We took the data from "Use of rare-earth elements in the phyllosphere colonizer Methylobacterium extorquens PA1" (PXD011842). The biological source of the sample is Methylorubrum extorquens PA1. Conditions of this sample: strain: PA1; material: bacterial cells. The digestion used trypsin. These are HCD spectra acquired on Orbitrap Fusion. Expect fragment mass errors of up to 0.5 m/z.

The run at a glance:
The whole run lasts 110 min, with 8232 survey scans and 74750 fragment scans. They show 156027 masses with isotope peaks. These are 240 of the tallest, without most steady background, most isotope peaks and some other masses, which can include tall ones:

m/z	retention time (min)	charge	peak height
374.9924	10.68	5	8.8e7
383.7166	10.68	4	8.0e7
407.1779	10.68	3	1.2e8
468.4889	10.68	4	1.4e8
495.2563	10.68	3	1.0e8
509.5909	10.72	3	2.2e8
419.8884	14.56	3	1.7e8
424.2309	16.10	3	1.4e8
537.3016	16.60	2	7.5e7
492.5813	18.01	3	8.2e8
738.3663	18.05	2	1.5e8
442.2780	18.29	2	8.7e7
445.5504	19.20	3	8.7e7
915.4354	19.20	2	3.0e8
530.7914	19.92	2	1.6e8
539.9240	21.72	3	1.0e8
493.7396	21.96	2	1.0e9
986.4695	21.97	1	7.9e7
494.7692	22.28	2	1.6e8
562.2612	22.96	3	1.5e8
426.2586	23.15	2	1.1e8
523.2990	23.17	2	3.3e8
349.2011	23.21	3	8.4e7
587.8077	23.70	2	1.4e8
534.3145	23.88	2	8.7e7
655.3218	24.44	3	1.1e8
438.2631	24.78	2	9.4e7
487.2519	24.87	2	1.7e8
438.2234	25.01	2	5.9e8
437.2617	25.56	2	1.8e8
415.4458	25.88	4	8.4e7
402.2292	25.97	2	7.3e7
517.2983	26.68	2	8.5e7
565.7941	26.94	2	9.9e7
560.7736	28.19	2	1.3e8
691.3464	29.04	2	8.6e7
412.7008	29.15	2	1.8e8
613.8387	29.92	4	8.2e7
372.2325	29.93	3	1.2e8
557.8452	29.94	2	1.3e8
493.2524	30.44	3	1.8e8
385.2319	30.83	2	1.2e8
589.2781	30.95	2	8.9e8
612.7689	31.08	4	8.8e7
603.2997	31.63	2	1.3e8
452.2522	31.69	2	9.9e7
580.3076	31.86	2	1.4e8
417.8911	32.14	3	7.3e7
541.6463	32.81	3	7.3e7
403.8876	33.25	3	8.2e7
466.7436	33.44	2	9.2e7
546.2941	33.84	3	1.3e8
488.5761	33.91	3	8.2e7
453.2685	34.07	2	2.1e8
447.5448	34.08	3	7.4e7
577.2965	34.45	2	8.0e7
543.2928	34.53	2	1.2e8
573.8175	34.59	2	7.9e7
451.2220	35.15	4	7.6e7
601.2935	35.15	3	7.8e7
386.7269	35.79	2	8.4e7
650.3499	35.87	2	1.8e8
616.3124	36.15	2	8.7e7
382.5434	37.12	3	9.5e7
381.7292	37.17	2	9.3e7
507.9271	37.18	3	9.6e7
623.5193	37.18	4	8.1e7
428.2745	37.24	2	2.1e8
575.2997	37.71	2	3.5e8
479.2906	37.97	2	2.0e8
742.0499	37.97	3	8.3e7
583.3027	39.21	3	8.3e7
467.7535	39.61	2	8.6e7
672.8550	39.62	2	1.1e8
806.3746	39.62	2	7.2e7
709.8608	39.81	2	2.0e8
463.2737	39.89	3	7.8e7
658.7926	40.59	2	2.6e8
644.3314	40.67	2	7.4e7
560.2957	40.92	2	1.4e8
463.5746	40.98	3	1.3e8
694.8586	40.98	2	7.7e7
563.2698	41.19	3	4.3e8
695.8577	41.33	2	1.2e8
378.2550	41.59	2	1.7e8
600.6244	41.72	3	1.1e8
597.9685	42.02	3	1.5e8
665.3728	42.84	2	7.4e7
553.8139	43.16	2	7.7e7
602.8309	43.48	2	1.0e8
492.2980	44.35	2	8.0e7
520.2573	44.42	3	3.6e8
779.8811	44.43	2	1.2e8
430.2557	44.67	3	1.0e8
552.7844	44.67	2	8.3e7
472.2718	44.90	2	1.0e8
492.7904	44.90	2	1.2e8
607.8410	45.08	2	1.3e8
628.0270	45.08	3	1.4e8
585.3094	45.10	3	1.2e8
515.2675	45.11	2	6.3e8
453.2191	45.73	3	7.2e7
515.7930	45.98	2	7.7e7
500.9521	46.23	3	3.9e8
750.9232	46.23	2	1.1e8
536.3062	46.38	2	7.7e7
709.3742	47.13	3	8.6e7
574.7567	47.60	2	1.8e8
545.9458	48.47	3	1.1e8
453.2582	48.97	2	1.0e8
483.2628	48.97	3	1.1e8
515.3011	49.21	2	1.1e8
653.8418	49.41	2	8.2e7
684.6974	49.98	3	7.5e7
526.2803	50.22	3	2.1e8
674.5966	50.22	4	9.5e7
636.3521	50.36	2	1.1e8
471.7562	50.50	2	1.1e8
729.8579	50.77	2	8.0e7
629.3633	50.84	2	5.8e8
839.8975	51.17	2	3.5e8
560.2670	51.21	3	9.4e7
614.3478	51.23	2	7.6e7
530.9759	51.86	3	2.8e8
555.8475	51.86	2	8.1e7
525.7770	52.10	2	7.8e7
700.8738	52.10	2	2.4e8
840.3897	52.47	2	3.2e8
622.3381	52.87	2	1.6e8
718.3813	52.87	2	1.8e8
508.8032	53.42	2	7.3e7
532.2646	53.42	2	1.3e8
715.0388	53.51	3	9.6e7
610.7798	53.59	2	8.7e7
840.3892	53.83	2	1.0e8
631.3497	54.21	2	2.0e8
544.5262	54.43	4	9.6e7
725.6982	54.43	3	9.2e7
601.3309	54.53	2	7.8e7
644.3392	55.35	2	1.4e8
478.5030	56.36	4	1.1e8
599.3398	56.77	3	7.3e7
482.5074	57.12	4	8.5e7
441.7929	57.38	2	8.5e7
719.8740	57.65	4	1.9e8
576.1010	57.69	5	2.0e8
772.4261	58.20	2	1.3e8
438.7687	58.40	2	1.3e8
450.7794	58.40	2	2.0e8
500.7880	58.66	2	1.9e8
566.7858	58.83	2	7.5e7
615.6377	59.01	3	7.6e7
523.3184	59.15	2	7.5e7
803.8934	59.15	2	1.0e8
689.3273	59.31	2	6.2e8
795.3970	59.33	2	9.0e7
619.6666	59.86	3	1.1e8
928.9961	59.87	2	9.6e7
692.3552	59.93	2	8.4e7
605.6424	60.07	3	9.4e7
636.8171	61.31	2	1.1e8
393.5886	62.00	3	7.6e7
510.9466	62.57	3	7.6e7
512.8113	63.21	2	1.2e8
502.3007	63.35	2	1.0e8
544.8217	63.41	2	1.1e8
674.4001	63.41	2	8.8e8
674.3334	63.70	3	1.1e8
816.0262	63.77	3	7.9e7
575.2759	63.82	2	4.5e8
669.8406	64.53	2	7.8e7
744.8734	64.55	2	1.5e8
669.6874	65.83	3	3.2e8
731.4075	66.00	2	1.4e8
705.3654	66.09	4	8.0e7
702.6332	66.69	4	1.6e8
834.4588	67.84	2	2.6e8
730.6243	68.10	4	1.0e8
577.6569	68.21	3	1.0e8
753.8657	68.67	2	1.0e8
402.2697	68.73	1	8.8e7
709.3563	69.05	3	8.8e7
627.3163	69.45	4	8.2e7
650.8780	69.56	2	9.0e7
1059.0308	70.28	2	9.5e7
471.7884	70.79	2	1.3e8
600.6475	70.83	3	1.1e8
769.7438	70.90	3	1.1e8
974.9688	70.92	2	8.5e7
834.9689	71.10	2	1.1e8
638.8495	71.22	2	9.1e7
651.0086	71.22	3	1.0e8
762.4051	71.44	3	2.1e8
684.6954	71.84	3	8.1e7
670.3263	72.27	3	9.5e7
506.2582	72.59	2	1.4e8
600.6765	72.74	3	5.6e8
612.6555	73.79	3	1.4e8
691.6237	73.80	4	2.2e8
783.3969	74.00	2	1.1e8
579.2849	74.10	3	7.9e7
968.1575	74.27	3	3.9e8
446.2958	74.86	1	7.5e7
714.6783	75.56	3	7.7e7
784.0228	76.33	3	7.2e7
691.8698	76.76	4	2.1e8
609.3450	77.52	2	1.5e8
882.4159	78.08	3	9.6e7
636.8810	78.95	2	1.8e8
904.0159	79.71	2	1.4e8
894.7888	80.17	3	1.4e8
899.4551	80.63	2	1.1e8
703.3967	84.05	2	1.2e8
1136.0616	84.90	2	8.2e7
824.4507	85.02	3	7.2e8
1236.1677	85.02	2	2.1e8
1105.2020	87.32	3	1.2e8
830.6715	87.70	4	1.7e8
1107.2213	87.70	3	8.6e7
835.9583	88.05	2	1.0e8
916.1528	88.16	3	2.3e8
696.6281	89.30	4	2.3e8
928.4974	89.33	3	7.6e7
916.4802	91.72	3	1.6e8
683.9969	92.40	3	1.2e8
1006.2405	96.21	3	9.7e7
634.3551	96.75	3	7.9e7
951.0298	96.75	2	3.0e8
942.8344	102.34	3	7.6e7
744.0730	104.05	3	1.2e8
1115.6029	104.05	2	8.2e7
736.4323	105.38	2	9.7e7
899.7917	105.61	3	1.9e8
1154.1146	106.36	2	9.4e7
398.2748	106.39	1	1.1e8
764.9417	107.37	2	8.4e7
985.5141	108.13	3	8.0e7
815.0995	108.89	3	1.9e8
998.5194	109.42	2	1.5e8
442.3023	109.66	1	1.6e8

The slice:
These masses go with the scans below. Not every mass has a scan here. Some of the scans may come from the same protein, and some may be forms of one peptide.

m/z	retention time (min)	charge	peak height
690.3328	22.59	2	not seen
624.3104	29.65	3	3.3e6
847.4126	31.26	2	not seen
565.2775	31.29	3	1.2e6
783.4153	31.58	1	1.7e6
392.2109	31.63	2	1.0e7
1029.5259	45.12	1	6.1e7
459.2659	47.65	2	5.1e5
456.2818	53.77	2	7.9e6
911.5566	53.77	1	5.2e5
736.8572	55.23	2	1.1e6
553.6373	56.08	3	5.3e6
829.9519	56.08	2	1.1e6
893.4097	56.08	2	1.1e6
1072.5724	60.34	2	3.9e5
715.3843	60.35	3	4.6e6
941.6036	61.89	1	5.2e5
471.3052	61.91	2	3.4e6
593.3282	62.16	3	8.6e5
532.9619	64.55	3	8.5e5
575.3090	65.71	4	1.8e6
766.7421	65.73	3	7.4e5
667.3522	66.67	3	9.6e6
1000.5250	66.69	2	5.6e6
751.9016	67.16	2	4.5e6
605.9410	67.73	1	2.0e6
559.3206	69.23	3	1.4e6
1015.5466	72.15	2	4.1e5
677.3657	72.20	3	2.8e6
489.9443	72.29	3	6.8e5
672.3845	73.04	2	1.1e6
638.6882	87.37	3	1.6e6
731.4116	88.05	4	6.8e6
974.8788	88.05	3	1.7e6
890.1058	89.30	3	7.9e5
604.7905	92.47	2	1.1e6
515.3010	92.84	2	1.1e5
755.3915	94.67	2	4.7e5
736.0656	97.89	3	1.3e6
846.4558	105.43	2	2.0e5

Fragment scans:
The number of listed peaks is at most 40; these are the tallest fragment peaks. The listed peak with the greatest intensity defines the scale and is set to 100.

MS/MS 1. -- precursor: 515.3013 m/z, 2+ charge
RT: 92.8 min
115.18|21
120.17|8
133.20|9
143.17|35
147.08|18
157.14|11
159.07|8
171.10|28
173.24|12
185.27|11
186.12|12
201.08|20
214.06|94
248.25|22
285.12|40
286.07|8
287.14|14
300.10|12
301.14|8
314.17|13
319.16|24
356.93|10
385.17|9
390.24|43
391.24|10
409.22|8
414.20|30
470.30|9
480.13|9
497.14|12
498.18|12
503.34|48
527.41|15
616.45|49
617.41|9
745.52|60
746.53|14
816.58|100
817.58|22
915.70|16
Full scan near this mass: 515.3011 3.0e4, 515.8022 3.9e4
Possible sequences:
1) [Carbamyl]-AVAEILAATK	0.90
Source protein: Rhodanese domain-containing protein (TK0001_1688, A0A2N9AMB1, Methylorubrum extorquens)
Assigned peaks:
b1: 115.18
y1: 147.08
a2: 186.12
b2: 214.06
y2: 248.25
b3: 285.12
y3: 319.16
y4: 390.24
y4 iso1: 391.24
b4: 414.20
y5: 503.34
b5: 527.41
y6: 616.45
y6 iso1: 617.41
y7: 745.52
y7 iso1: 746.53
y8: 816.58
y8 iso1: 817.58
y9: 915.70

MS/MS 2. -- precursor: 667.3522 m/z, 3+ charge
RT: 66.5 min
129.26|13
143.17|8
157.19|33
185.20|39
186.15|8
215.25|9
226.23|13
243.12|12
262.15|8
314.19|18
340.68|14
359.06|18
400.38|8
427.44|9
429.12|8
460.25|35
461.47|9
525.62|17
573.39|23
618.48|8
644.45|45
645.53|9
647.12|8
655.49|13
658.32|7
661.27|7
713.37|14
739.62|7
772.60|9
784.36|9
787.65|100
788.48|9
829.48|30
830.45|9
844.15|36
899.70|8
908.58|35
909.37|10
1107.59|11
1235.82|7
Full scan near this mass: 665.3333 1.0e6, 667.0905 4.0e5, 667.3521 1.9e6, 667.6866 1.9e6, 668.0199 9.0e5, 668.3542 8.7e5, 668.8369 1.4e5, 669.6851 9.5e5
Possible sequences:
1) ALELPAGIKAEDIQASMDK	0.90
Source protein: Hsp20/alpha crystallin family protein (KEC54_19230, A0A1P8QR97, Methylorubrum extorquens)
Assigned peaks:
y1-18: 129.26
a2: 157.19
b2: 185.20
y2: 262.15
b3: 314.19
b4: 427.44
y15^3: 525.62
y11^2: 618.48
y15^2: 787.65
y16^2: 844.15
y17-18^2: 899.70
y17^2: 908.58
y10: 1107.59
y11: 1235.82

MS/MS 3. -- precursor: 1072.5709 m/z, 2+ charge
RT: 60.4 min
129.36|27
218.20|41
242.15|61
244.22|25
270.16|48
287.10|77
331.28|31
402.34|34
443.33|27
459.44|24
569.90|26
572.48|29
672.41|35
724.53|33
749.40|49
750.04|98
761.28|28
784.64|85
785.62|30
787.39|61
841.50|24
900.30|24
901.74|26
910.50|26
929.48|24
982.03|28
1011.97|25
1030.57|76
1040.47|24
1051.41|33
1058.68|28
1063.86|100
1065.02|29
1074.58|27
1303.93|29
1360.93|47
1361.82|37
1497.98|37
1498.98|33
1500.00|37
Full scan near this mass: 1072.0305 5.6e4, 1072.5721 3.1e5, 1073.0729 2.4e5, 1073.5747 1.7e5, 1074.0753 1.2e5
Possible sequences:
1) GETFLVHGGSSGIGTTAIQIAK	0.90
Source protein: NAD(P)H-quinone oxidoreductase (BK022_06115, A0A1S1P2Y5, Methylorubrum extorquens)
Assigned peaks:
y1-18: 129.36
y2: 218.20
b3-18: 270.16
y3: 331.28
y4: 459.44
y5: 572.48
y16^2: 749.40
b7: 784.64
b7 iso1: 785.62
b8: 841.50
y19^2: 929.48
precursor-18^2: 1063.86
y14: 1303.93
y15: 1360.93
y15 iso1: 1361.82
y16: 1497.98
y16 iso1: 1498.98

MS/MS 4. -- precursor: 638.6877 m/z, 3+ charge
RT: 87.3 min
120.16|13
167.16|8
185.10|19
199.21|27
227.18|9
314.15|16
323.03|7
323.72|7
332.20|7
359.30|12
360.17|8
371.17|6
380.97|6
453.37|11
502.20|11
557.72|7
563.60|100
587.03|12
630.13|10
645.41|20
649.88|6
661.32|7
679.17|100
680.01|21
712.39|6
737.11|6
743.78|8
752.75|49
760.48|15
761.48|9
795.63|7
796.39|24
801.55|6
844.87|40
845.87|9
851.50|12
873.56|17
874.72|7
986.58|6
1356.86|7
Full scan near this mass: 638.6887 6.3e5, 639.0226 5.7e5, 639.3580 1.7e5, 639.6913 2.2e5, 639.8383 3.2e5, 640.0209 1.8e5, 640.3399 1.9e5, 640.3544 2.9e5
Possible sequences:
1) LLPSFPSWLLDGTKPSR	0.99
Source protein: Rhodanese domain-containing protein (TK0001_1688, A0A2N9AMB1, Methylorubrum extorquens)
Assigned peaks:
imm. F: 120.16
a2: 199.21
b2: 227.18
y3: 359.30
y7^2: 380.97
y12^3: 453.37
y13^3: 502.20
y15^3: 563.60
y10^2: 587.03
y6: 645.41
y12^2: 679.17
y13^2: 752.75
y7: 760.48
y7 iso1: 761.48
y14^2: 796.39
y15^2: 844.87
y8: 873.56
y8 iso1: 874.72
y9: 986.58
y12: 1356.86

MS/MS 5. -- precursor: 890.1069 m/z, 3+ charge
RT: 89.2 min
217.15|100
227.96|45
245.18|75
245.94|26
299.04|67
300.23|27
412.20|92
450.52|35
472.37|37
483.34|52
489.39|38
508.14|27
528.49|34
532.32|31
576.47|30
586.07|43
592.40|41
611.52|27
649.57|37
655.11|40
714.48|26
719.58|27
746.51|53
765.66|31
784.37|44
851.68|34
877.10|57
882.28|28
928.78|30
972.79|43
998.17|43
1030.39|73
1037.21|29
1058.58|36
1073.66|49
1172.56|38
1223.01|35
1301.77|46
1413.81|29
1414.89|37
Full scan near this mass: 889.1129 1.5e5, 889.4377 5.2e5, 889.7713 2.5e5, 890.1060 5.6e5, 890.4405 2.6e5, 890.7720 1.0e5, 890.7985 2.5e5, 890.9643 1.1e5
Possible sequences: not identified

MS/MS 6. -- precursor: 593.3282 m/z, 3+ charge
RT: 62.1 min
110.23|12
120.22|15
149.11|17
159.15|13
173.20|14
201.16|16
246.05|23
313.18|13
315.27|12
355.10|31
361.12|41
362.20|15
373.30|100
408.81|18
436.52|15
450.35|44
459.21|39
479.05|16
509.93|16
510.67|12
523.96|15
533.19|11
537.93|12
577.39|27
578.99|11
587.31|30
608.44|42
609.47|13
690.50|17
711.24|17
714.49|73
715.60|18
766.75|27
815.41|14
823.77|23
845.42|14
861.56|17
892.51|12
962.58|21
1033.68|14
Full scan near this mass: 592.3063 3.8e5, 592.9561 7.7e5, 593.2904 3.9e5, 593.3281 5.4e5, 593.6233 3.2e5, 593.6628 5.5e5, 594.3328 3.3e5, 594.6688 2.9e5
Possible sequences:
1) [Carbamyl]-IRPVVHATFPLEEAR	0.70
Source protein: NAD(P)H-quinone oxidoreductase (BK022_06115, A0A1S1P2Y5, Methylorubrum extorquens), if the peptide is right
Assigned peaks:
imm. H: 110.23
imm. F: 120.22
b2: 313.18
b6^2: 373.30
b7^2: 408.81
b8-18^2: 450.35
b8^2: 459.21
b9-18^2: 523.96
b9^2: 533.19
precursor-18^3: 587.31
b5: 608.44
b5 iso1: 609.47
y6: 714.49
y6 iso1: 715.60
y7: 861.56
y8: 962.58
y9: 1033.68

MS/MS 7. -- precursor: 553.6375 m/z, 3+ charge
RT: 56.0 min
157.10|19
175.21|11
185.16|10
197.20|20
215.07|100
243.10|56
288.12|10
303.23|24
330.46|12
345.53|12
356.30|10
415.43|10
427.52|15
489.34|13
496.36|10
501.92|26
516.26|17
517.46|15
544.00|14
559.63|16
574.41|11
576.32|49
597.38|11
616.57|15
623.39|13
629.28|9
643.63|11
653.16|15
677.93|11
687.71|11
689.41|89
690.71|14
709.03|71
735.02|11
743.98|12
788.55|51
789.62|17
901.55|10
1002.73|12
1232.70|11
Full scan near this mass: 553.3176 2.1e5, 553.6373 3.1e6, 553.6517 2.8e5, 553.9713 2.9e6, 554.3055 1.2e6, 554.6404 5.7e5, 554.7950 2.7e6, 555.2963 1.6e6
Possible sequences:
1) IELADDTLVISGEKR	0.99
Source protein: Hsp20/alpha crystallin family protein (KEC54_19230, A0A1P8QR97, Methylorubrum extorquens)
Assigned peaks:
y1-18: 157.10
y1: 175.21
a2: 215.07
b2: 243.10
y2: 303.23
y6^2: 345.53
b3: 356.30
y4: 489.34
y9^2: 501.92
y14^3: 516.26
y10^2: 559.63
y5: 576.32
y12-18^2: 643.63
y6: 689.41
y13^2: 709.03
y7: 788.55
y7 iso1: 789.62
y8: 901.55
y9: 1002.73
y11: 1232.70

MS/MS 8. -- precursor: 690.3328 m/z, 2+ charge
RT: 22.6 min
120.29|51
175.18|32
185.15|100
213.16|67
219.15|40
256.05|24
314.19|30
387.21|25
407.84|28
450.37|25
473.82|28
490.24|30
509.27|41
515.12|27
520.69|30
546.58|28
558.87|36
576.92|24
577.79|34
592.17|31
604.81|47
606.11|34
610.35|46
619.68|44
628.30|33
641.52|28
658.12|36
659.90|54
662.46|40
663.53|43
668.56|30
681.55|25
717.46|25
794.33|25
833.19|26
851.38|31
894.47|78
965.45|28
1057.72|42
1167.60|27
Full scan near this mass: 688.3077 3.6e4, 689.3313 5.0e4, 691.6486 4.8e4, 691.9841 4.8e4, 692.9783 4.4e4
Possible sequences: not identified

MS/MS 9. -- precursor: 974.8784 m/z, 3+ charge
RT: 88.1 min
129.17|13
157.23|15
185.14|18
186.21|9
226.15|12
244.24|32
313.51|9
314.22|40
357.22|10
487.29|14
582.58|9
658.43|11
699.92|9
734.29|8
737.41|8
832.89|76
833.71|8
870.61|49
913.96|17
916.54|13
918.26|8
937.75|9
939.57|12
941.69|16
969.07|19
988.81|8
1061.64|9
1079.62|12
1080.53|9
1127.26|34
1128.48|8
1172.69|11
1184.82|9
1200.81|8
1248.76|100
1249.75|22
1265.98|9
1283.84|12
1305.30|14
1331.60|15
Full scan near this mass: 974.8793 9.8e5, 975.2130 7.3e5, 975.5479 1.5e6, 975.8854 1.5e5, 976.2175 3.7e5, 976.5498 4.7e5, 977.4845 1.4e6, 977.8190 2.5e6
Against scan 2, the neutral mass is about 922.58 Da heavier. Recurring here: scan 2's b2 and b3. Moved by the same mass, divided by the ion's charge: that scan's y2 to 1184.82 (y11 here), y11^2 to 1079.62 (y20^2 here), y15^2 to 1248.76 (y24^2 here), y15^3 to 832.89 (y24^3 here), y16^2 to 1305.30 (y25^2 here).
Possible sequences:
1) ALELPAGIKAEDIQASMDKGILTVTLPK	0.90
Source protein: Hsp20/alpha crystallin family protein (KEC54_19230, A0A1P8QR97, Methylorubrum extorquens)
Assigned peaks:
y1-18: 129.17
a2: 157.23
b2: 185.14
y2-18: 226.15
y2: 244.24
b3: 314.22
y3: 357.22
y6: 658.43
y14^2: 737.41
y24^3: 832.89
y9: 941.69
precursor-18^3: 969.07
y20^2: 1079.62
y21-18^2: 1127.26
y11: 1184.82
y24^2: 1248.76
b25^2: 1283.84
y25^2: 1305.30

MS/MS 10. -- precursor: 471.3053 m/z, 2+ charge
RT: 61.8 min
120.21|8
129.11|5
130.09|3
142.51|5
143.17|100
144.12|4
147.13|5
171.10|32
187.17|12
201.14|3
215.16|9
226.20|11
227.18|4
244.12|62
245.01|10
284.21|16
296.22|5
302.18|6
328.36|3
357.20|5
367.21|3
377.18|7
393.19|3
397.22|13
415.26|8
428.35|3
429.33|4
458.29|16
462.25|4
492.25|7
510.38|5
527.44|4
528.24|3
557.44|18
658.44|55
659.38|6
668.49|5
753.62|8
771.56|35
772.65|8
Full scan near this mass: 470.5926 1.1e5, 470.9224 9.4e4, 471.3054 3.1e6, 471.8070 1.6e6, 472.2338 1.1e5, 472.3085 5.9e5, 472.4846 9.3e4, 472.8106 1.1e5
Compared with scan 9, the neutral mass is about 1981.02 Da lighter. Shared peaks include scan 9's y2, y3 and y6.
Possible sequences:
1) GILTVTLPK	0.99
Source protein: Hsp20/alpha crystallin family protein (KEC54_19230, A0A1P8QR97, Methylorubrum extorquens)
Assigned peaks:
y1-18: 129.11
a2: 143.17
y1: 147.13
b2: 171.10
y2-18: 226.20
y2: 244.12
b3: 284.21
y3: 357.20
b4-18: 367.21
y4: 458.29
y5: 557.44
y6: 658.44
y6 iso1: 659.38
y7: 771.56
y7 iso1: 772.65

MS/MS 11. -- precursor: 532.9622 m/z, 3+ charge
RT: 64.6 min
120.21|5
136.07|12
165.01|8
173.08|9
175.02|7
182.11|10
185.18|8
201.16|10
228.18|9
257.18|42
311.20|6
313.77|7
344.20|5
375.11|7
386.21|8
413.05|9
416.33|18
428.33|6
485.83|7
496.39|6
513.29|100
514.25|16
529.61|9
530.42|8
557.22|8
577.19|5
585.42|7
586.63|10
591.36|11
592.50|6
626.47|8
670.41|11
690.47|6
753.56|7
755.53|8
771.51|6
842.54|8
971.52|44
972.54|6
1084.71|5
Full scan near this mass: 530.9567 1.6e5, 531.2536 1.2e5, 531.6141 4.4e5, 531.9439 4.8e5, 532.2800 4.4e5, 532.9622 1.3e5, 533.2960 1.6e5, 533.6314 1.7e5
Possible sequences:
1) DGRVEITAELPGLAR	0.99
Source protein: Hsp20/alpha crystallin family protein (KEC54_19230, A0A1P8QR97, Methylorubrum extorquens)
Assigned peaks:
b3^2: 165.01
b2: 173.08
y2-18: 228.18
y5^2: 257.18
b3-18: 311.20
y6^2: 313.77
b7^2: 386.21
y4: 416.33
b4: 428.33
y5-17: 496.39
y5: 513.29
y5 iso1: 514.25
b5: 557.22
y11^2: 585.42
b11^2: 591.36
y6: 626.47
b6: 670.41
y7: 755.53
b7: 771.51
b8: 842.54
b9: 971.52
b9 iso1: 972.54
b10: 1084.71

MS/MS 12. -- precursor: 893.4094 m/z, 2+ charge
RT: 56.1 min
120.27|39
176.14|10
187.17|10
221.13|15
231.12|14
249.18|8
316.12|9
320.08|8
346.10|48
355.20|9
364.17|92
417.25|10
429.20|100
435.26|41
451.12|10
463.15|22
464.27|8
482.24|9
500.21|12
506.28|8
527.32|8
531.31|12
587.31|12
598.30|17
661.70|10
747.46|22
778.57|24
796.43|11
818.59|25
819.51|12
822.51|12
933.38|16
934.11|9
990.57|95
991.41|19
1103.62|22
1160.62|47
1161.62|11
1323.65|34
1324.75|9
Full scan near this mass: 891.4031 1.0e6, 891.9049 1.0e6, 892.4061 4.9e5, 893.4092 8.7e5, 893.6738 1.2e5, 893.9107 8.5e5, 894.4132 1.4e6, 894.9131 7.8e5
Possible sequences:
1) FTDVYGLGDAC[Carbamidomethyl]SAPNAK	0.99
Source protein: Rhodanese domain-containing protein (TK0001_1688, A0A2N9AMB1, Methylorubrum extorquens)
Assigned peaks:
a2: 221.13
b2-18: 231.12
b2: 249.18
b3-18: 346.10
b3: 364.17
y4: 429.20
a4: 435.26
b4: 463.15
b4 iso1: 464.27
y5-18: 482.24
y5: 500.21
y6: 587.31
a5: 598.30
y7: 747.46
b7-18: 778.57
b7: 796.43
y8: 818.59
y8 iso1: 819.51
y9: 933.38
y10: 990.57
y10 iso1: 991.41
y11: 1103.62
y12: 1160.62
y12 iso1: 1161.62
y13: 1323.65
y13 iso1: 1324.75

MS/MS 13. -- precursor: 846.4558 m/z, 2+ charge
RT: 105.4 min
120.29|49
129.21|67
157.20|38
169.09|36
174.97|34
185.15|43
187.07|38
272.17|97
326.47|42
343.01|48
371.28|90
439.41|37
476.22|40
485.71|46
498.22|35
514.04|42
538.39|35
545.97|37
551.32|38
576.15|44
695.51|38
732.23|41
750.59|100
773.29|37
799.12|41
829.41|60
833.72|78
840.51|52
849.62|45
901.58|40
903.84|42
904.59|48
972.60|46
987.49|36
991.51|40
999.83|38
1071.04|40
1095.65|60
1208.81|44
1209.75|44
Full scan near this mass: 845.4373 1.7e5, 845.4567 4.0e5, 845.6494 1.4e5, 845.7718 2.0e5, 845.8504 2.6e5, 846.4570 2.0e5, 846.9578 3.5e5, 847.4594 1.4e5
Possible sequences:
1) GVDVILDMVGAAYLQK	0.99
Source protein: NAD(P)H-quinone oxidoreductase (BK022_06115, A0A1S1P2Y5, Methylorubrum extorquens)
Assigned peaks:
a2: 129.21
b2: 157.20
b3: 272.17
b4: 371.28
y4: 551.32
y7: 750.59
y8: 849.62
y10: 1095.65
y11: 1208.81

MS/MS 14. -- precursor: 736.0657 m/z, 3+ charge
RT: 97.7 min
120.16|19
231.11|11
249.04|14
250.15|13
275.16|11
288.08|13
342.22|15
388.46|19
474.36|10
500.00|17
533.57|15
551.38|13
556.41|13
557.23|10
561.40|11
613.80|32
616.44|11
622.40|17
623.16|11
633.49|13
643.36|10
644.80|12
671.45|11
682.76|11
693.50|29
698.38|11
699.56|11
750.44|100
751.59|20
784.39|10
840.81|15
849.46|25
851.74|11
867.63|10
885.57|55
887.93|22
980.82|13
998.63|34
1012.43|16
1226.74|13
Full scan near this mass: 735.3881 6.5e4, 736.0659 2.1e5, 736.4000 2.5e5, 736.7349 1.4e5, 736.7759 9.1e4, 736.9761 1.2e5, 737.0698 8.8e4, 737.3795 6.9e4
Relative to scan 13, this peptide measures about 514.28 Da heavier. Shared peaks include scan 13's y4, y7 and y8. Shifted by that mass: scan 13's b2 to 671.45 (b7 here), b4 to 885.57 (b9 here).
Possible sequences:
1) LTDGKGVDVILDMVGAAYLQK	0.99
Source protein: NAD(P)H-quinone oxidoreductase (BK022_06115, A0A1S1P2Y5, Methylorubrum extorquens)
Assigned peaks:
y2: 275.16
y3: 388.46
b10^2: 500.00
y4: 551.38
b11^2: 556.41
b12^2: 613.80
y5: 622.40
b7: 671.45
y6: 693.50
y7: 750.44
y7 iso1: 751.59
y8: 849.46
b9: 885.57
b10: 998.63
b12: 1226.74

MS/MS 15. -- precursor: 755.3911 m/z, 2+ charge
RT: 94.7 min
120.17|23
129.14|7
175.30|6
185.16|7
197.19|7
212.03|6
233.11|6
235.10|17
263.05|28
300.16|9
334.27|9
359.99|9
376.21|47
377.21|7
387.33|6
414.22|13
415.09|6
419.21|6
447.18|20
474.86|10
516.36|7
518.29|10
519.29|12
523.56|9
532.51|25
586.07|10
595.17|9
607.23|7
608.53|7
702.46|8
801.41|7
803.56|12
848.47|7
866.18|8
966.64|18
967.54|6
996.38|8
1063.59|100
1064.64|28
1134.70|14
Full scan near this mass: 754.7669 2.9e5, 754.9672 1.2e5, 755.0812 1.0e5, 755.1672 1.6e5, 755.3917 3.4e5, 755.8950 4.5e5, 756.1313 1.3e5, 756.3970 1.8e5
Possible sequences:
1) FDLAPYTWELVR	0.99
Source protein: Rhodanese domain-containing protein (TK0001_1688, A0A2N9AMB1, Methylorubrum extorquens)
Assigned peaks:
y1: 175.30
a2: 235.10
b2: 263.05
b3: 376.21
b3 iso1: 377.21
y3: 387.33
a4: 419.21
b4: 447.18
y7-18^2: 474.86
y8-18^2: 523.56
y8^2: 532.51
y5: 702.46
y6: 803.56
y7: 966.64
y7 iso1: 967.54
y8: 1063.59
y8 iso1: 1064.64
y9: 1134.70

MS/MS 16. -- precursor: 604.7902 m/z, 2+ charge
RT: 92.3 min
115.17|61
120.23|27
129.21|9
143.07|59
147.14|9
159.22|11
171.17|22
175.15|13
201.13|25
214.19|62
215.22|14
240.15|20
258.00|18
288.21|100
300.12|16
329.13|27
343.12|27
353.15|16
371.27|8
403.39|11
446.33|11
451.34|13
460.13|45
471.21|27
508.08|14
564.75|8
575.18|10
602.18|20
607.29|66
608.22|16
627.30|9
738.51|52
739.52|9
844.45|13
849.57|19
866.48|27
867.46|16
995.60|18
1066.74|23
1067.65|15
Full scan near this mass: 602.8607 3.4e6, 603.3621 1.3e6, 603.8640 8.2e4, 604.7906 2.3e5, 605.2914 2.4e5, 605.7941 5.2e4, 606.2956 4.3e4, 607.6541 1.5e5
Possible sequences:
1) [Carbamyl]-VAEQMFGDLR	0.90
Source protein: Hsp20/alpha crystallin family protein (KEC54_19230, A0A1P8QR97, Methylorubrum extorquens)
Assigned peaks:
a1: 115.17
imm. F: 120.23
b1: 143.07
y1: 175.15
b2: 214.19
y2: 288.21
b3: 343.12
y3: 403.39
y4: 460.13
b4: 471.21
b5: 602.18
y5: 607.29
y5 iso1: 608.22
y6: 738.51
y6 iso1: 739.52
y7: 866.48
y7 iso1: 867.46
y8: 995.60
y9: 1066.74
y9 iso1: 1067.65

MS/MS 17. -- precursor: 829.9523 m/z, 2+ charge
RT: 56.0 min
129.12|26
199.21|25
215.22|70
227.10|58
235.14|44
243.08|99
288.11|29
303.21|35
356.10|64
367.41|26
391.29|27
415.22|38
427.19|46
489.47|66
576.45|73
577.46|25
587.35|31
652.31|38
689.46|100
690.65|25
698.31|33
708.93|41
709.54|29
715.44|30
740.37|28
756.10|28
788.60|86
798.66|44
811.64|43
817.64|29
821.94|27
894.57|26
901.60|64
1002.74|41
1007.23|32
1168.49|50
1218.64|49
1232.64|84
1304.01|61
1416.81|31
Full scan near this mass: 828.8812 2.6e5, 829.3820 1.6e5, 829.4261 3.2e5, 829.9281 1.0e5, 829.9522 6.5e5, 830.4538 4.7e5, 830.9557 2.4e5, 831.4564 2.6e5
The same neutral mass as scan 7, in a different charge state and at about the same time. Recurring here: scan 7's y4, y5, y6, y7, y8, y9, y11 and y13^2.
Possible sequences:
1) IELADDTLVISGEKR	0.99
Source protein: Hsp20/alpha crystallin family protein (KEC54_19230, A0A1P8QR97, Methylorubrum extorquens)
Assigned peaks:
a2: 215.22
b2: 243.08
y2: 303.21
b3: 356.10
b4: 427.19
y4: 489.47
y5: 576.45
y5 iso1: 577.46
y12^2: 652.31
y6: 689.46
y6 iso1: 690.65
y13^2: 708.93
b7-18: 740.37
y7: 788.60
precursor-17^2: 821.94
y8: 901.60
y9: 1002.74
y11: 1232.64
y12: 1304.01
y13: 1416.81

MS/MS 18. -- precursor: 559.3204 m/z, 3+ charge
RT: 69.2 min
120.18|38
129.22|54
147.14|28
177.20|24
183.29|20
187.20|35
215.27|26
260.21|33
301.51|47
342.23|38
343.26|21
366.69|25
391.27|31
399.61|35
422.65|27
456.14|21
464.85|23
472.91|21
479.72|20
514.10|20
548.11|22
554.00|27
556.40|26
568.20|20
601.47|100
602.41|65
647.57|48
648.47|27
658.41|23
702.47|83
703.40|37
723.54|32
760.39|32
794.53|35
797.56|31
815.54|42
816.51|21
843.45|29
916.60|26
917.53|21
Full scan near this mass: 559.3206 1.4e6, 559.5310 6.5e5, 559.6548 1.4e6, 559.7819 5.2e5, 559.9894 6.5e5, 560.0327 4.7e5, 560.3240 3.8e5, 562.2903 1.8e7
Possible sequences:
1) GFKAENLTLTPIMLK	0.99
Source protein: NAD(P)H-quinone oxidoreductase (BK022_06115, A0A1S1P2Y5, Methylorubrum extorquens)
Assigned peaks:
imm. F: 120.18
y1-18: 129.22
y1: 147.14
a2: 177.20
y2: 260.21
y5^2: 301.51
y3: 391.27
y5: 601.47
y6: 702.47
y6 iso1: 703.40
b7: 760.39
y7: 815.54
y7 iso1: 816.51
b8-18: 843.45
y8: 916.60

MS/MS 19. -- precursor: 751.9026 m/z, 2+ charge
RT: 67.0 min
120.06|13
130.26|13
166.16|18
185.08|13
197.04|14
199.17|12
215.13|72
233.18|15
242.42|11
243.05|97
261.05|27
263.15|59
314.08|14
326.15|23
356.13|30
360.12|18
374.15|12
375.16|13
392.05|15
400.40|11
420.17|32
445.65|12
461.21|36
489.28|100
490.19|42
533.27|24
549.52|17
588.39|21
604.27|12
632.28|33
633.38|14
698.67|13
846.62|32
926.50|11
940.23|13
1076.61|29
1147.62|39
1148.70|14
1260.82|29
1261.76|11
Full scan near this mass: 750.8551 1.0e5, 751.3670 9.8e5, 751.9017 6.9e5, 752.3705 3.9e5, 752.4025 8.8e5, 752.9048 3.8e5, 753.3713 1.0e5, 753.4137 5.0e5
Compared with scan 17, the neutral mass is about 156.10 Da lighter. Recurring here: that scan's b2 and b3. Shifted by that mass: that scan's y5 to 420.17 (y4 here), y6 to 533.27 (y5 here), y7 to 632.28 (y6 here), y9 to 846.62 (y8 here), y11 to 1076.61 (y10 here).
Possible sequences:
1) IELADDTLVISGEK	0.99
Source protein: Hsp20/alpha crystallin family protein (KEC54_19230, A0A1P8QR97, Methylorubrum extorquens)
Assigned peaks:
a2: 215.13
b2: 243.05
b3: 356.13
y4: 420.17
y5: 533.27
y6: 632.28
y6 iso1: 633.38
y8: 846.62
y10: 1076.61
y11: 1147.62
y11 iso1: 1148.70
y12: 1260.82
y12 iso1: 1261.76

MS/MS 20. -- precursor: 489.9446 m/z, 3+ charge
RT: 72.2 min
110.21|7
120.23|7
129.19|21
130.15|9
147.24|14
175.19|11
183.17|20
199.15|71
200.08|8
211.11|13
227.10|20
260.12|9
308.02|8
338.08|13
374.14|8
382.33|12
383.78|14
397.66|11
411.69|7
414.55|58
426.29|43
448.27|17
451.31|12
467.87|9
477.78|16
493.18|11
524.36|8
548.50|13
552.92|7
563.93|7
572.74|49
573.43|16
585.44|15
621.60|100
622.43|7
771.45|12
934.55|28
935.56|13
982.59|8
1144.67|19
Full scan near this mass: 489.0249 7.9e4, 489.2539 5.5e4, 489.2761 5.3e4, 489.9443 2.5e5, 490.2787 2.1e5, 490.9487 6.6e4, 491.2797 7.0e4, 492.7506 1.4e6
Possible sequences:
1) LLPPLYWHGMLK	0.99
Source protein: Rhodanese domain-containing protein (TK0001_1688, A0A2N9AMB1, Methylorubrum extorquens)
Assigned peaks:
imm. H: 110.21
y1-18: 129.19
y1: 147.24
a2: 199.15
b2: 227.10
y2: 260.12
y3-17: 374.14
y9^3: 382.33
y10^3: 414.55
y4: 448.27
y7^2: 467.87
y8^2: 524.36
y9-18^2: 563.93
y9^2: 572.74
y5: 585.44
y10^2: 621.60
y6: 771.45
y7: 934.55
y7 iso1: 935.56
y9: 1144.67

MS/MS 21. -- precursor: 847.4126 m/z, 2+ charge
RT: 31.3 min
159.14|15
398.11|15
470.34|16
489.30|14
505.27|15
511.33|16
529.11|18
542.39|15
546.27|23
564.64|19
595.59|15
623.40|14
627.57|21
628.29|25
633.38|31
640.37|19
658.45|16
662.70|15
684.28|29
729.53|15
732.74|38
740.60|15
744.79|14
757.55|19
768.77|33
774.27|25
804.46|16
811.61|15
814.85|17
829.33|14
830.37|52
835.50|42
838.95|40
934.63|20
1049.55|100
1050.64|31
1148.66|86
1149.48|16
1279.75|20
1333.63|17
Possible sequences:
1) TGAANMVDVSDKAATSR	0.99
Source protein: Cyclic pyranopterin monophosphate synthase (moaC, A0A1P8QMQ8, Methylorubrum extorquens)
Assigned peaks:
b2: 159.14
b5-17: 398.11
y5: 505.27
b6: 546.27
b12^2: 595.59
b7-17: 628.29
y6: 633.38
y12^2: 640.37
y14^2: 732.74
y15^2: 768.77
y8: 835.50
y9: 934.63
y10: 1049.55
y10 iso1: 1050.64
y11: 1148.66
y11 iso1: 1149.48
y12: 1279.75

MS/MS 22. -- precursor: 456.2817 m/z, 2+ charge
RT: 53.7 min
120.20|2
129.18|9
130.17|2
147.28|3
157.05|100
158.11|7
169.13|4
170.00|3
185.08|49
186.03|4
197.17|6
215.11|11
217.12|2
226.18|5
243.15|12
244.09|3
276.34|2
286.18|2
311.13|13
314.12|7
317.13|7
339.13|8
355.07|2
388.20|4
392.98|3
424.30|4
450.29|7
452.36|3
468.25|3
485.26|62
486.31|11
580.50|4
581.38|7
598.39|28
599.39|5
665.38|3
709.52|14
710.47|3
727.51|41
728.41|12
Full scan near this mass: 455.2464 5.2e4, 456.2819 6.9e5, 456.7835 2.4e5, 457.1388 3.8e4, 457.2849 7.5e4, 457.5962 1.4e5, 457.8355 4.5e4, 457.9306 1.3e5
Possible sequences:
1) ALELPAGIK	0.99
Source protein: Hsp20/alpha crystallin family protein (KEC54_19230, A0A1P8QR97, Methylorubrum extorquens)
Assigned peaks:
y1-18: 129.18
a2: 157.05
b2: 185.08
y2-17 or y5^2: 243.15
a3: 286.18
b3: 314.12
y3: 317.13
y4: 388.20
y5-17: 468.25
y5: 485.26
y5 iso1: 486.31
y6-17: 581.38
y6: 598.39
y6 iso1: 599.39
y7: 727.51
y7 iso1: 728.41

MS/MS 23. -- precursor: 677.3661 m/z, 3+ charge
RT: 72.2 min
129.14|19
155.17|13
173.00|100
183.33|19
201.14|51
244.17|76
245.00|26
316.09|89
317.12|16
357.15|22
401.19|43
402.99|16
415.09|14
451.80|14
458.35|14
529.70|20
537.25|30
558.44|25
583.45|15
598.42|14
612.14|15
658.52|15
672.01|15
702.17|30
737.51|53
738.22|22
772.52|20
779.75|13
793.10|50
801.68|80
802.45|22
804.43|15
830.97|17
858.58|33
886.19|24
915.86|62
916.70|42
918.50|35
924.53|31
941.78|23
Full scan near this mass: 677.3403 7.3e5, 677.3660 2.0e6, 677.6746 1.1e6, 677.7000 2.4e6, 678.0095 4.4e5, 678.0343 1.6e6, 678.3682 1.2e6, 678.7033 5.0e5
Possible sequences:
1) AEDIQASMDKGILTVTLPK	0.99
Source protein: Hsp20/alpha crystallin family protein (KEC54_19230, A0A1P8QR97, Methylorubrum extorquens)
Assigned peaks:
y1-18: 129.14
a2: 173.00
b2: 201.14
y2: 244.17
b3: 316.09
y4: 458.35
y12^2 or y6: 658.52
y13^2: 702.17
b14^2 or y14^2: 737.51
y15^2: 801.68
y17^2: 915.86

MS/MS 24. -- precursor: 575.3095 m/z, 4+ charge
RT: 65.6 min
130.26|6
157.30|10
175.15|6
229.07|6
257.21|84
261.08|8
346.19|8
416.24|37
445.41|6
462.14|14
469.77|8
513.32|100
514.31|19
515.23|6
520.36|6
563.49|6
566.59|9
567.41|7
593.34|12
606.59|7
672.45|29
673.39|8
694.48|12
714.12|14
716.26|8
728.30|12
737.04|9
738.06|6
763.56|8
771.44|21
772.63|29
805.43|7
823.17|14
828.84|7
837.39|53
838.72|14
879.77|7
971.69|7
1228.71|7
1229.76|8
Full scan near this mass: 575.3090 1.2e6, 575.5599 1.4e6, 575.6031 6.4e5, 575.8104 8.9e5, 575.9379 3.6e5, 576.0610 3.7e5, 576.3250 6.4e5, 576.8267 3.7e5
Against scan 11, this peptide measures about 701.34 Da heavier. Shared peaks include scan 11's y4, y5 and y5^2. Moved by the same mass, divided by the ion's charge: that scan's b7^2 to 737.04 (b13^2 here).
Possible sequences:
1) MDVVEKDGRVEITAELPGLAR	0.90
Source protein: Hsp20/alpha crystallin family protein (KEC54_19230, A0A1P8QR97, Methylorubrum extorquens)
Assigned peaks:
y1-18: 157.30
y1: 175.15
y5^2: 257.21
b3: 346.19
y4: 416.24
b4: 445.41
y5: 513.32
y5 iso1: 514.31
b13-18^2 or b13-17^2: 728.30
b13^2: 737.04
b14-18^2: 763.56
b14^2: 772.63
b15^2: 837.39

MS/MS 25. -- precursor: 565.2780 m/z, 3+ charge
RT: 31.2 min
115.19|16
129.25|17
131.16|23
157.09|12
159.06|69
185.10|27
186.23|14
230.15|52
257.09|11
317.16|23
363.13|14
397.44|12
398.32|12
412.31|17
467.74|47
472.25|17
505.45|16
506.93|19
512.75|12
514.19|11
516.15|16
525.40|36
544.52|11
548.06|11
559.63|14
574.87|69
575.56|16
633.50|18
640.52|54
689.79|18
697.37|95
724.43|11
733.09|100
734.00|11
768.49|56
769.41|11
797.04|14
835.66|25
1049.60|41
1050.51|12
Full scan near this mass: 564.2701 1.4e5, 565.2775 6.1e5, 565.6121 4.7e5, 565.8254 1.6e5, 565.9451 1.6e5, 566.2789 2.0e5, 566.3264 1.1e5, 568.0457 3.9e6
Same neutral mass as scan 21, in a different charge state and at about the same time. Shared peaks include scan 21's b2, y5, y6, y8, y10, y12^2, y14^2 and y15^2.
Possible sequences:
1) TGAANMVDVSDKAATSR	0.99
Source protein: Cyclic pyranopterin monophosphate synthase (moaC, A0A1P8QMQ8, Methylorubrum extorquens)
Assigned peaks:
a2: 131.16
b2: 159.06
b3: 230.15
y3: 363.13
b5-17: 398.32
y9^2: 467.74
y5: 505.45
y15^3: 512.75
y10^2: 525.40
precursor-18^3: 559.63
y11^2: 574.87
y6: 633.50
y12^2: 640.52
y13^2: 697.37
y14^2: 733.09
y15^2: 768.49
y16^2: 797.04
y8: 835.66
y10: 1049.60
y10 iso1: 1050.51

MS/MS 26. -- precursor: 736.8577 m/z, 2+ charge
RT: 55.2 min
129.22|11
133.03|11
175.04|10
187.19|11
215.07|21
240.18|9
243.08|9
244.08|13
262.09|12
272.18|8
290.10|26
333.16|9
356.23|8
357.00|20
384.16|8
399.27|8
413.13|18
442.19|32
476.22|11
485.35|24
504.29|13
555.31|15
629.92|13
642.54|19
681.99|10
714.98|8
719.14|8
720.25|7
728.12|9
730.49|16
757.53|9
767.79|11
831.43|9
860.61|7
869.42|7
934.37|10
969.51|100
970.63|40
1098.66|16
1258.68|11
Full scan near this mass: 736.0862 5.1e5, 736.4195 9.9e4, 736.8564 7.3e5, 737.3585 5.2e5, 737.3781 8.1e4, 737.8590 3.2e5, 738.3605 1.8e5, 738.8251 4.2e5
Possible sequences:
1) LTC[Carbamidomethyl]EPDDSLPGLR	0.99
Source protein: Cyclic pyranopterin monophosphate synthase (moaC, A0A1P8QMQ8, Methylorubrum extorquens)
Assigned peaks:
y1: 175.04
a2: 187.19
b2: 215.07
b3-18: 357.00
y4: 442.19
a4: 476.22
y9^2: 485.35
b4: 504.29
y5: 555.31
y11^2: 629.92
y6: 642.54
precursor-18^2: 728.12
y7: 757.53
b7: 831.43
y9: 969.51
y9 iso1: 970.63
y10: 1098.66
y11: 1258.68

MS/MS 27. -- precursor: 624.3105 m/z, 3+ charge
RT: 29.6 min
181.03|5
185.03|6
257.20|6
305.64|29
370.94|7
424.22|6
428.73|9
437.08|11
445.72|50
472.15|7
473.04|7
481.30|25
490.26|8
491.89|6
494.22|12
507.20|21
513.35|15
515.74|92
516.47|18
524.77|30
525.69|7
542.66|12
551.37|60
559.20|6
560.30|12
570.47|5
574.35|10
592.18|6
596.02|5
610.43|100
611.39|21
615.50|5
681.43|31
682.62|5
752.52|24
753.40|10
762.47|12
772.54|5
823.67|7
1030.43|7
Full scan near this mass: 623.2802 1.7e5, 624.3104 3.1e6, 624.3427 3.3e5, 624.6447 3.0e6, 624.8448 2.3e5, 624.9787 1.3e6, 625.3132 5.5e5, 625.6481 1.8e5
Possible sequences:
1) [Carbamyl]-HTHAPSTDASAAAPPLQR	0.80
Source protein: Hsp20/alpha crystallin family protein (KEC54_19230, A0A1P8QR97, Methylorubrum extorquens), if the peptide is right
Assigned peaks:
b1: 181.03
y4^2: 257.20
y5^2: 305.64
b8^2: 445.72
b9^2: 481.30
b4: 490.26
y4: 513.35
b10-18^2: 515.74
b10^2: 524.77
b11-18^2: 551.37
b11^2: 560.30
b12^2: 596.02
y5: 610.43
y5 iso1: 611.39
y6: 681.43
y6 iso1: 682.62
y7: 752.52
y7 iso1: 753.40
y8: 823.67
b10-18: 1030.43

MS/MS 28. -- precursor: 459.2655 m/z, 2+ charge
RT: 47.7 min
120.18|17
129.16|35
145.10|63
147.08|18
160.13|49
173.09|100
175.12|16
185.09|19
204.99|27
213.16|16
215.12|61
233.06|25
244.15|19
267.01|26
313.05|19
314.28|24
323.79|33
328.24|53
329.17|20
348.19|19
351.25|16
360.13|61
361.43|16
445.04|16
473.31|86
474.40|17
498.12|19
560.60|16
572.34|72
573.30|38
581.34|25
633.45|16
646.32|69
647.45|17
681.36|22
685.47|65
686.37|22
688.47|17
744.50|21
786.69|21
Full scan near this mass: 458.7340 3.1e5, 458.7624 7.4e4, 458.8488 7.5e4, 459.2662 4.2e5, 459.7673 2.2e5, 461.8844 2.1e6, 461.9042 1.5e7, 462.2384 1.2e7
Possible sequences:
1) MTLVLGGAR	0.99
Source protein: Bifunctional adenosylcobalamin biosynthesis protein (cobP, A0A2N9AV66, Methylorubrum extorquens)
Assigned peaks:
y1: 175.12
b2-18: 215.12
b2: 233.06
b3-18: 328.24
y4: 360.13
y5: 473.31
y5 iso1: 474.40
y6: 572.34
y7: 685.47
y7 iso1: 686.37

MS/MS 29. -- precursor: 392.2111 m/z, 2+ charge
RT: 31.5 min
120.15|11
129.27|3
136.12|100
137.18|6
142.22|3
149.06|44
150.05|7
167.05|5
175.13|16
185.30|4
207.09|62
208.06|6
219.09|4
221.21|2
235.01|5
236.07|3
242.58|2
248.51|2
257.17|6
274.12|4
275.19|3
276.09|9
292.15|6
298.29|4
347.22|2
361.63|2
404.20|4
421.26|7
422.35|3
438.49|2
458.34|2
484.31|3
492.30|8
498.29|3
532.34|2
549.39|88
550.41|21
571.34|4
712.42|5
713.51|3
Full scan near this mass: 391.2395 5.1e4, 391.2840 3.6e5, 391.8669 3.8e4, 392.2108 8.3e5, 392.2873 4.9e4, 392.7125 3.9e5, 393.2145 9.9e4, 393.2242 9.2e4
Possible sequences:
1) AYGAFVR	0.99
Source protein: Hsp20/alpha crystallin family protein (KEC54_19230, A0A1P8QR97, Methylorubrum extorquens)
Assigned peaks:
imm. F: 120.15
imm. Y: 136.12
y1: 175.13
a2: 207.09
y2-17: 257.17
b3: 292.15
y3-17: 404.20
y3: 421.26
y4: 492.30
y5-17: 532.34
y5: 549.39
y5 iso1: 550.41
y6: 712.42

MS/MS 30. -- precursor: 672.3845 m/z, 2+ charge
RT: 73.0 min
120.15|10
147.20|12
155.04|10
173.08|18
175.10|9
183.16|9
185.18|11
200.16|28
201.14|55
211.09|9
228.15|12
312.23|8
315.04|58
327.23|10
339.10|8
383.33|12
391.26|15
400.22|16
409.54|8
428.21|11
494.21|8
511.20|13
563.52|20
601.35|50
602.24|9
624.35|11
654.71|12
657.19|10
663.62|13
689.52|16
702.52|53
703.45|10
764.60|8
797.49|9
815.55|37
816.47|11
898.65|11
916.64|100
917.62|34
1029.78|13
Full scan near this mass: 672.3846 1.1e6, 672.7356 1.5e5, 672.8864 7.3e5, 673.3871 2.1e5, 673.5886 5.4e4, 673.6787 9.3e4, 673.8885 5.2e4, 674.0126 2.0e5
Against scan 18, this peptide measures about 332.18 Da lighter. Shared peaks include scan 18's y1, y3, y5, y6, y7 and y8. Shifted by that mass: scan 18's b7 to 428.21 (b4 here).
Possible sequences:
1) AENLTLTPIMLK	0.99
Source protein: NAD(P)H-quinone oxidoreductase (BK022_06115, A0A1S1P2Y5, Methylorubrum extorquens)
Assigned peaks:
y1: 147.20
a2: 173.08
b2-18: 183.16
b2: 201.14
b3: 315.04
y3: 391.26
a4: 400.22
b4: 428.21
b5-18: 511.20
y10-18^2: 563.52
y5: 601.35
y5 iso1: 602.24
b6-18: 624.35
precursor-18^2: 663.62
y6: 702.52
y6 iso1: 703.45
y7: 815.55
y7 iso1: 816.47
y8: 916.64
y8 iso1: 917.62
y9: 1029.78

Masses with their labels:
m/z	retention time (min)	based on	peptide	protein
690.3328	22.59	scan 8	unlabelled	-
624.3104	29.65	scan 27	[Carbamyl]-HTHAPSTDASAAAPPLQR (uncertain)	Hsp20/alpha crystallin family protein (A0A1P8QR97), if the peptide is right
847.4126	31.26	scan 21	TGAANMVDVSDKAATSR	moaC
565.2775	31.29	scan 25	TGAANMVDVSDKAATSR	moaC
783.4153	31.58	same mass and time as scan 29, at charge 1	AYGAFVR	Hsp20/alpha crystallin family protein (A0A1P8QR97)
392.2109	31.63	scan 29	AYGAFVR	Hsp20/alpha crystallin family protein (A0A1P8QR97)
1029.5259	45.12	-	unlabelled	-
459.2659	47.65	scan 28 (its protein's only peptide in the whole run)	MTLVLGGAR	cobP (rests on one peptide)
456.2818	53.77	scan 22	ALELPAGIK	Hsp20/alpha crystallin family protein (A0A1P8QR97)
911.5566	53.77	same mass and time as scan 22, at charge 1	ALELPAGIK	Hsp20/alpha crystallin family protein (A0A1P8QR97)
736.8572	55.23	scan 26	LTC[Carbamidomethyl]EPDDSLPGLR	moaC
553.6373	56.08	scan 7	IELADDTLVISGEKR	Hsp20/alpha crystallin family protein (A0A1P8QR97)
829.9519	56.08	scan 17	IELADDTLVISGEKR	Hsp20/alpha crystallin family protein (A0A1P8QR97)
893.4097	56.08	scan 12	FTDVYGLGDAC[Carbamidomethyl]SAPNAK	Rhodanese domain-containing protein (A0A2N9AMB1)
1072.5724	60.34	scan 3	GETFLVHGGSSGIGTTAIQIAK	NAD(P)H-quinone oxidoreductase (A0A1S1P2Y5)
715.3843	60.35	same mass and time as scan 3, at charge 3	GETFLVHGGSSGIGTTAIQIAK	NAD(P)H-quinone oxidoreductase (A0A1S1P2Y5)
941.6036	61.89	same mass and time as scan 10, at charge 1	GILTVTLPK	Hsp20/alpha crystallin family protein (A0A1P8QR97)
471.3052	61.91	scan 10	GILTVTLPK	Hsp20/alpha crystallin family protein (A0A1P8QR97)
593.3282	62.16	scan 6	[Carbamyl]-IRPVVHATFPLEEAR (uncertain)	NAD(P)H-quinone oxidoreductase (A0A1S1P2Y5), if the peptide is right
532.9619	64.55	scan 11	DGRVEITAELPGLAR	Hsp20/alpha crystallin family protein (A0A1P8QR97)
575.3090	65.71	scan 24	MDVVEKDGRVEITAELPGLAR	Hsp20/alpha crystallin family protein (A0A1P8QR97)
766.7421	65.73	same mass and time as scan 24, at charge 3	MDVVEKDGRVEITAELPGLAR	Hsp20/alpha crystallin family protein (A0A1P8QR97)
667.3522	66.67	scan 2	ALELPAGIKAEDIQASMDK	Hsp20/alpha crystallin family protein (A0A1P8QR97)
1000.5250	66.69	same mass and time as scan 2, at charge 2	ALELPAGIKAEDIQASMDK	Hsp20/alpha crystallin family protein (A0A1P8QR97)
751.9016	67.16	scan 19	IELADDTLVISGEK	Hsp20/alpha crystallin family protein (A0A1P8QR97)
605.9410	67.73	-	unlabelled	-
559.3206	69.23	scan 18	GFKAENLTLTPIMLK	NAD(P)H-quinone oxidoreductase (A0A1S1P2Y5)
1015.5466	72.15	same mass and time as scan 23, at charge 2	AEDIQASMDKGILTVTLPK	Hsp20/alpha crystallin family protein (A0A1P8QR97)
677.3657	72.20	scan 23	AEDIQASMDKGILTVTLPK	Hsp20/alpha crystallin family protein (A0A1P8QR97)
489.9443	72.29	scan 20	LLPPLYWHGMLK	Rhodanese domain-containing protein (A0A2N9AMB1)
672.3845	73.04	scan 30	AENLTLTPIMLK	NAD(P)H-quinone oxidoreductase (A0A1S1P2Y5)
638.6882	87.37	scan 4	LLPSFPSWLLDGTKPSR	Rhodanese domain-containing protein (A0A2N9AMB1)
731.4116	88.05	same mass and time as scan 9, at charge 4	ALELPAGIKAEDIQASMDKGILTVTLPK	Hsp20/alpha crystallin family protein (A0A1P8QR97)
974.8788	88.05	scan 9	ALELPAGIKAEDIQASMDKGILTVTLPK	Hsp20/alpha crystallin family protein (A0A1P8QR97)
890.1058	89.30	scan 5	unlabelled	-
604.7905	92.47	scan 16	[Carbamyl]-VAEQMFGDLR	Hsp20/alpha crystallin family protein (A0A1P8QR97)
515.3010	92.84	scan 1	[Carbamyl]-AVAEILAATK	Rhodanese domain-containing protein (A0A2N9AMB1)
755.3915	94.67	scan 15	FDLAPYTWELVR	Rhodanese domain-containing protein (A0A2N9AMB1)
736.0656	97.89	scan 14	LTDGKGVDVILDMVGAAYLQK	NAD(P)H-quinone oxidoreductase (A0A1S1P2Y5)
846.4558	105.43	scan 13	GVDVILDMVGAAYLQK	NAD(P)H-quinone oxidoreductase (A0A1S1P2Y5)

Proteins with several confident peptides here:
- Scans 1, 4, 12, 15 and 20: 5 peptides of Rhodanese domain-containing protein (TK0001_1688, A0A2N9AMB1, Methylorubrum extorquens). These scans cover residues 114-123, 279-290, 437-453, 509-525 and 534-545 of its 557 residues.
- Scans 2, 7, 9, 10, 11, 16, 17, 19, 22, 23, 24 and 29: 11 peptides of Hsp20/alpha crystallin family protein (KEC54_19230, A0A1P8QR97, Methylorubrum extorquens). These scans cover residues 30-39, 53-73, 78-92 and 108-142 of its 158 residues. Scan 27 may belong here too.
- Scans 3, 13, 14, 18 and 30: 5 peptides of NAD(P)H-quinone oxidoreductase (BK022_06115, A0A1S1P2Y5, Methylorubrum extorquens). These scans cover residues 148-169, 211-231 and 250-264 of its 336 residues. Scan 6 may belong here too.
- Scans 21, 25 and 26: 2 peptides of Cyclic pyranopterin monophosphate synthase (moaC, A0A1P8QMQ8, Methylorubrum extorquens). These scans cover residues 12-28 and 88-100 of its 161 residues.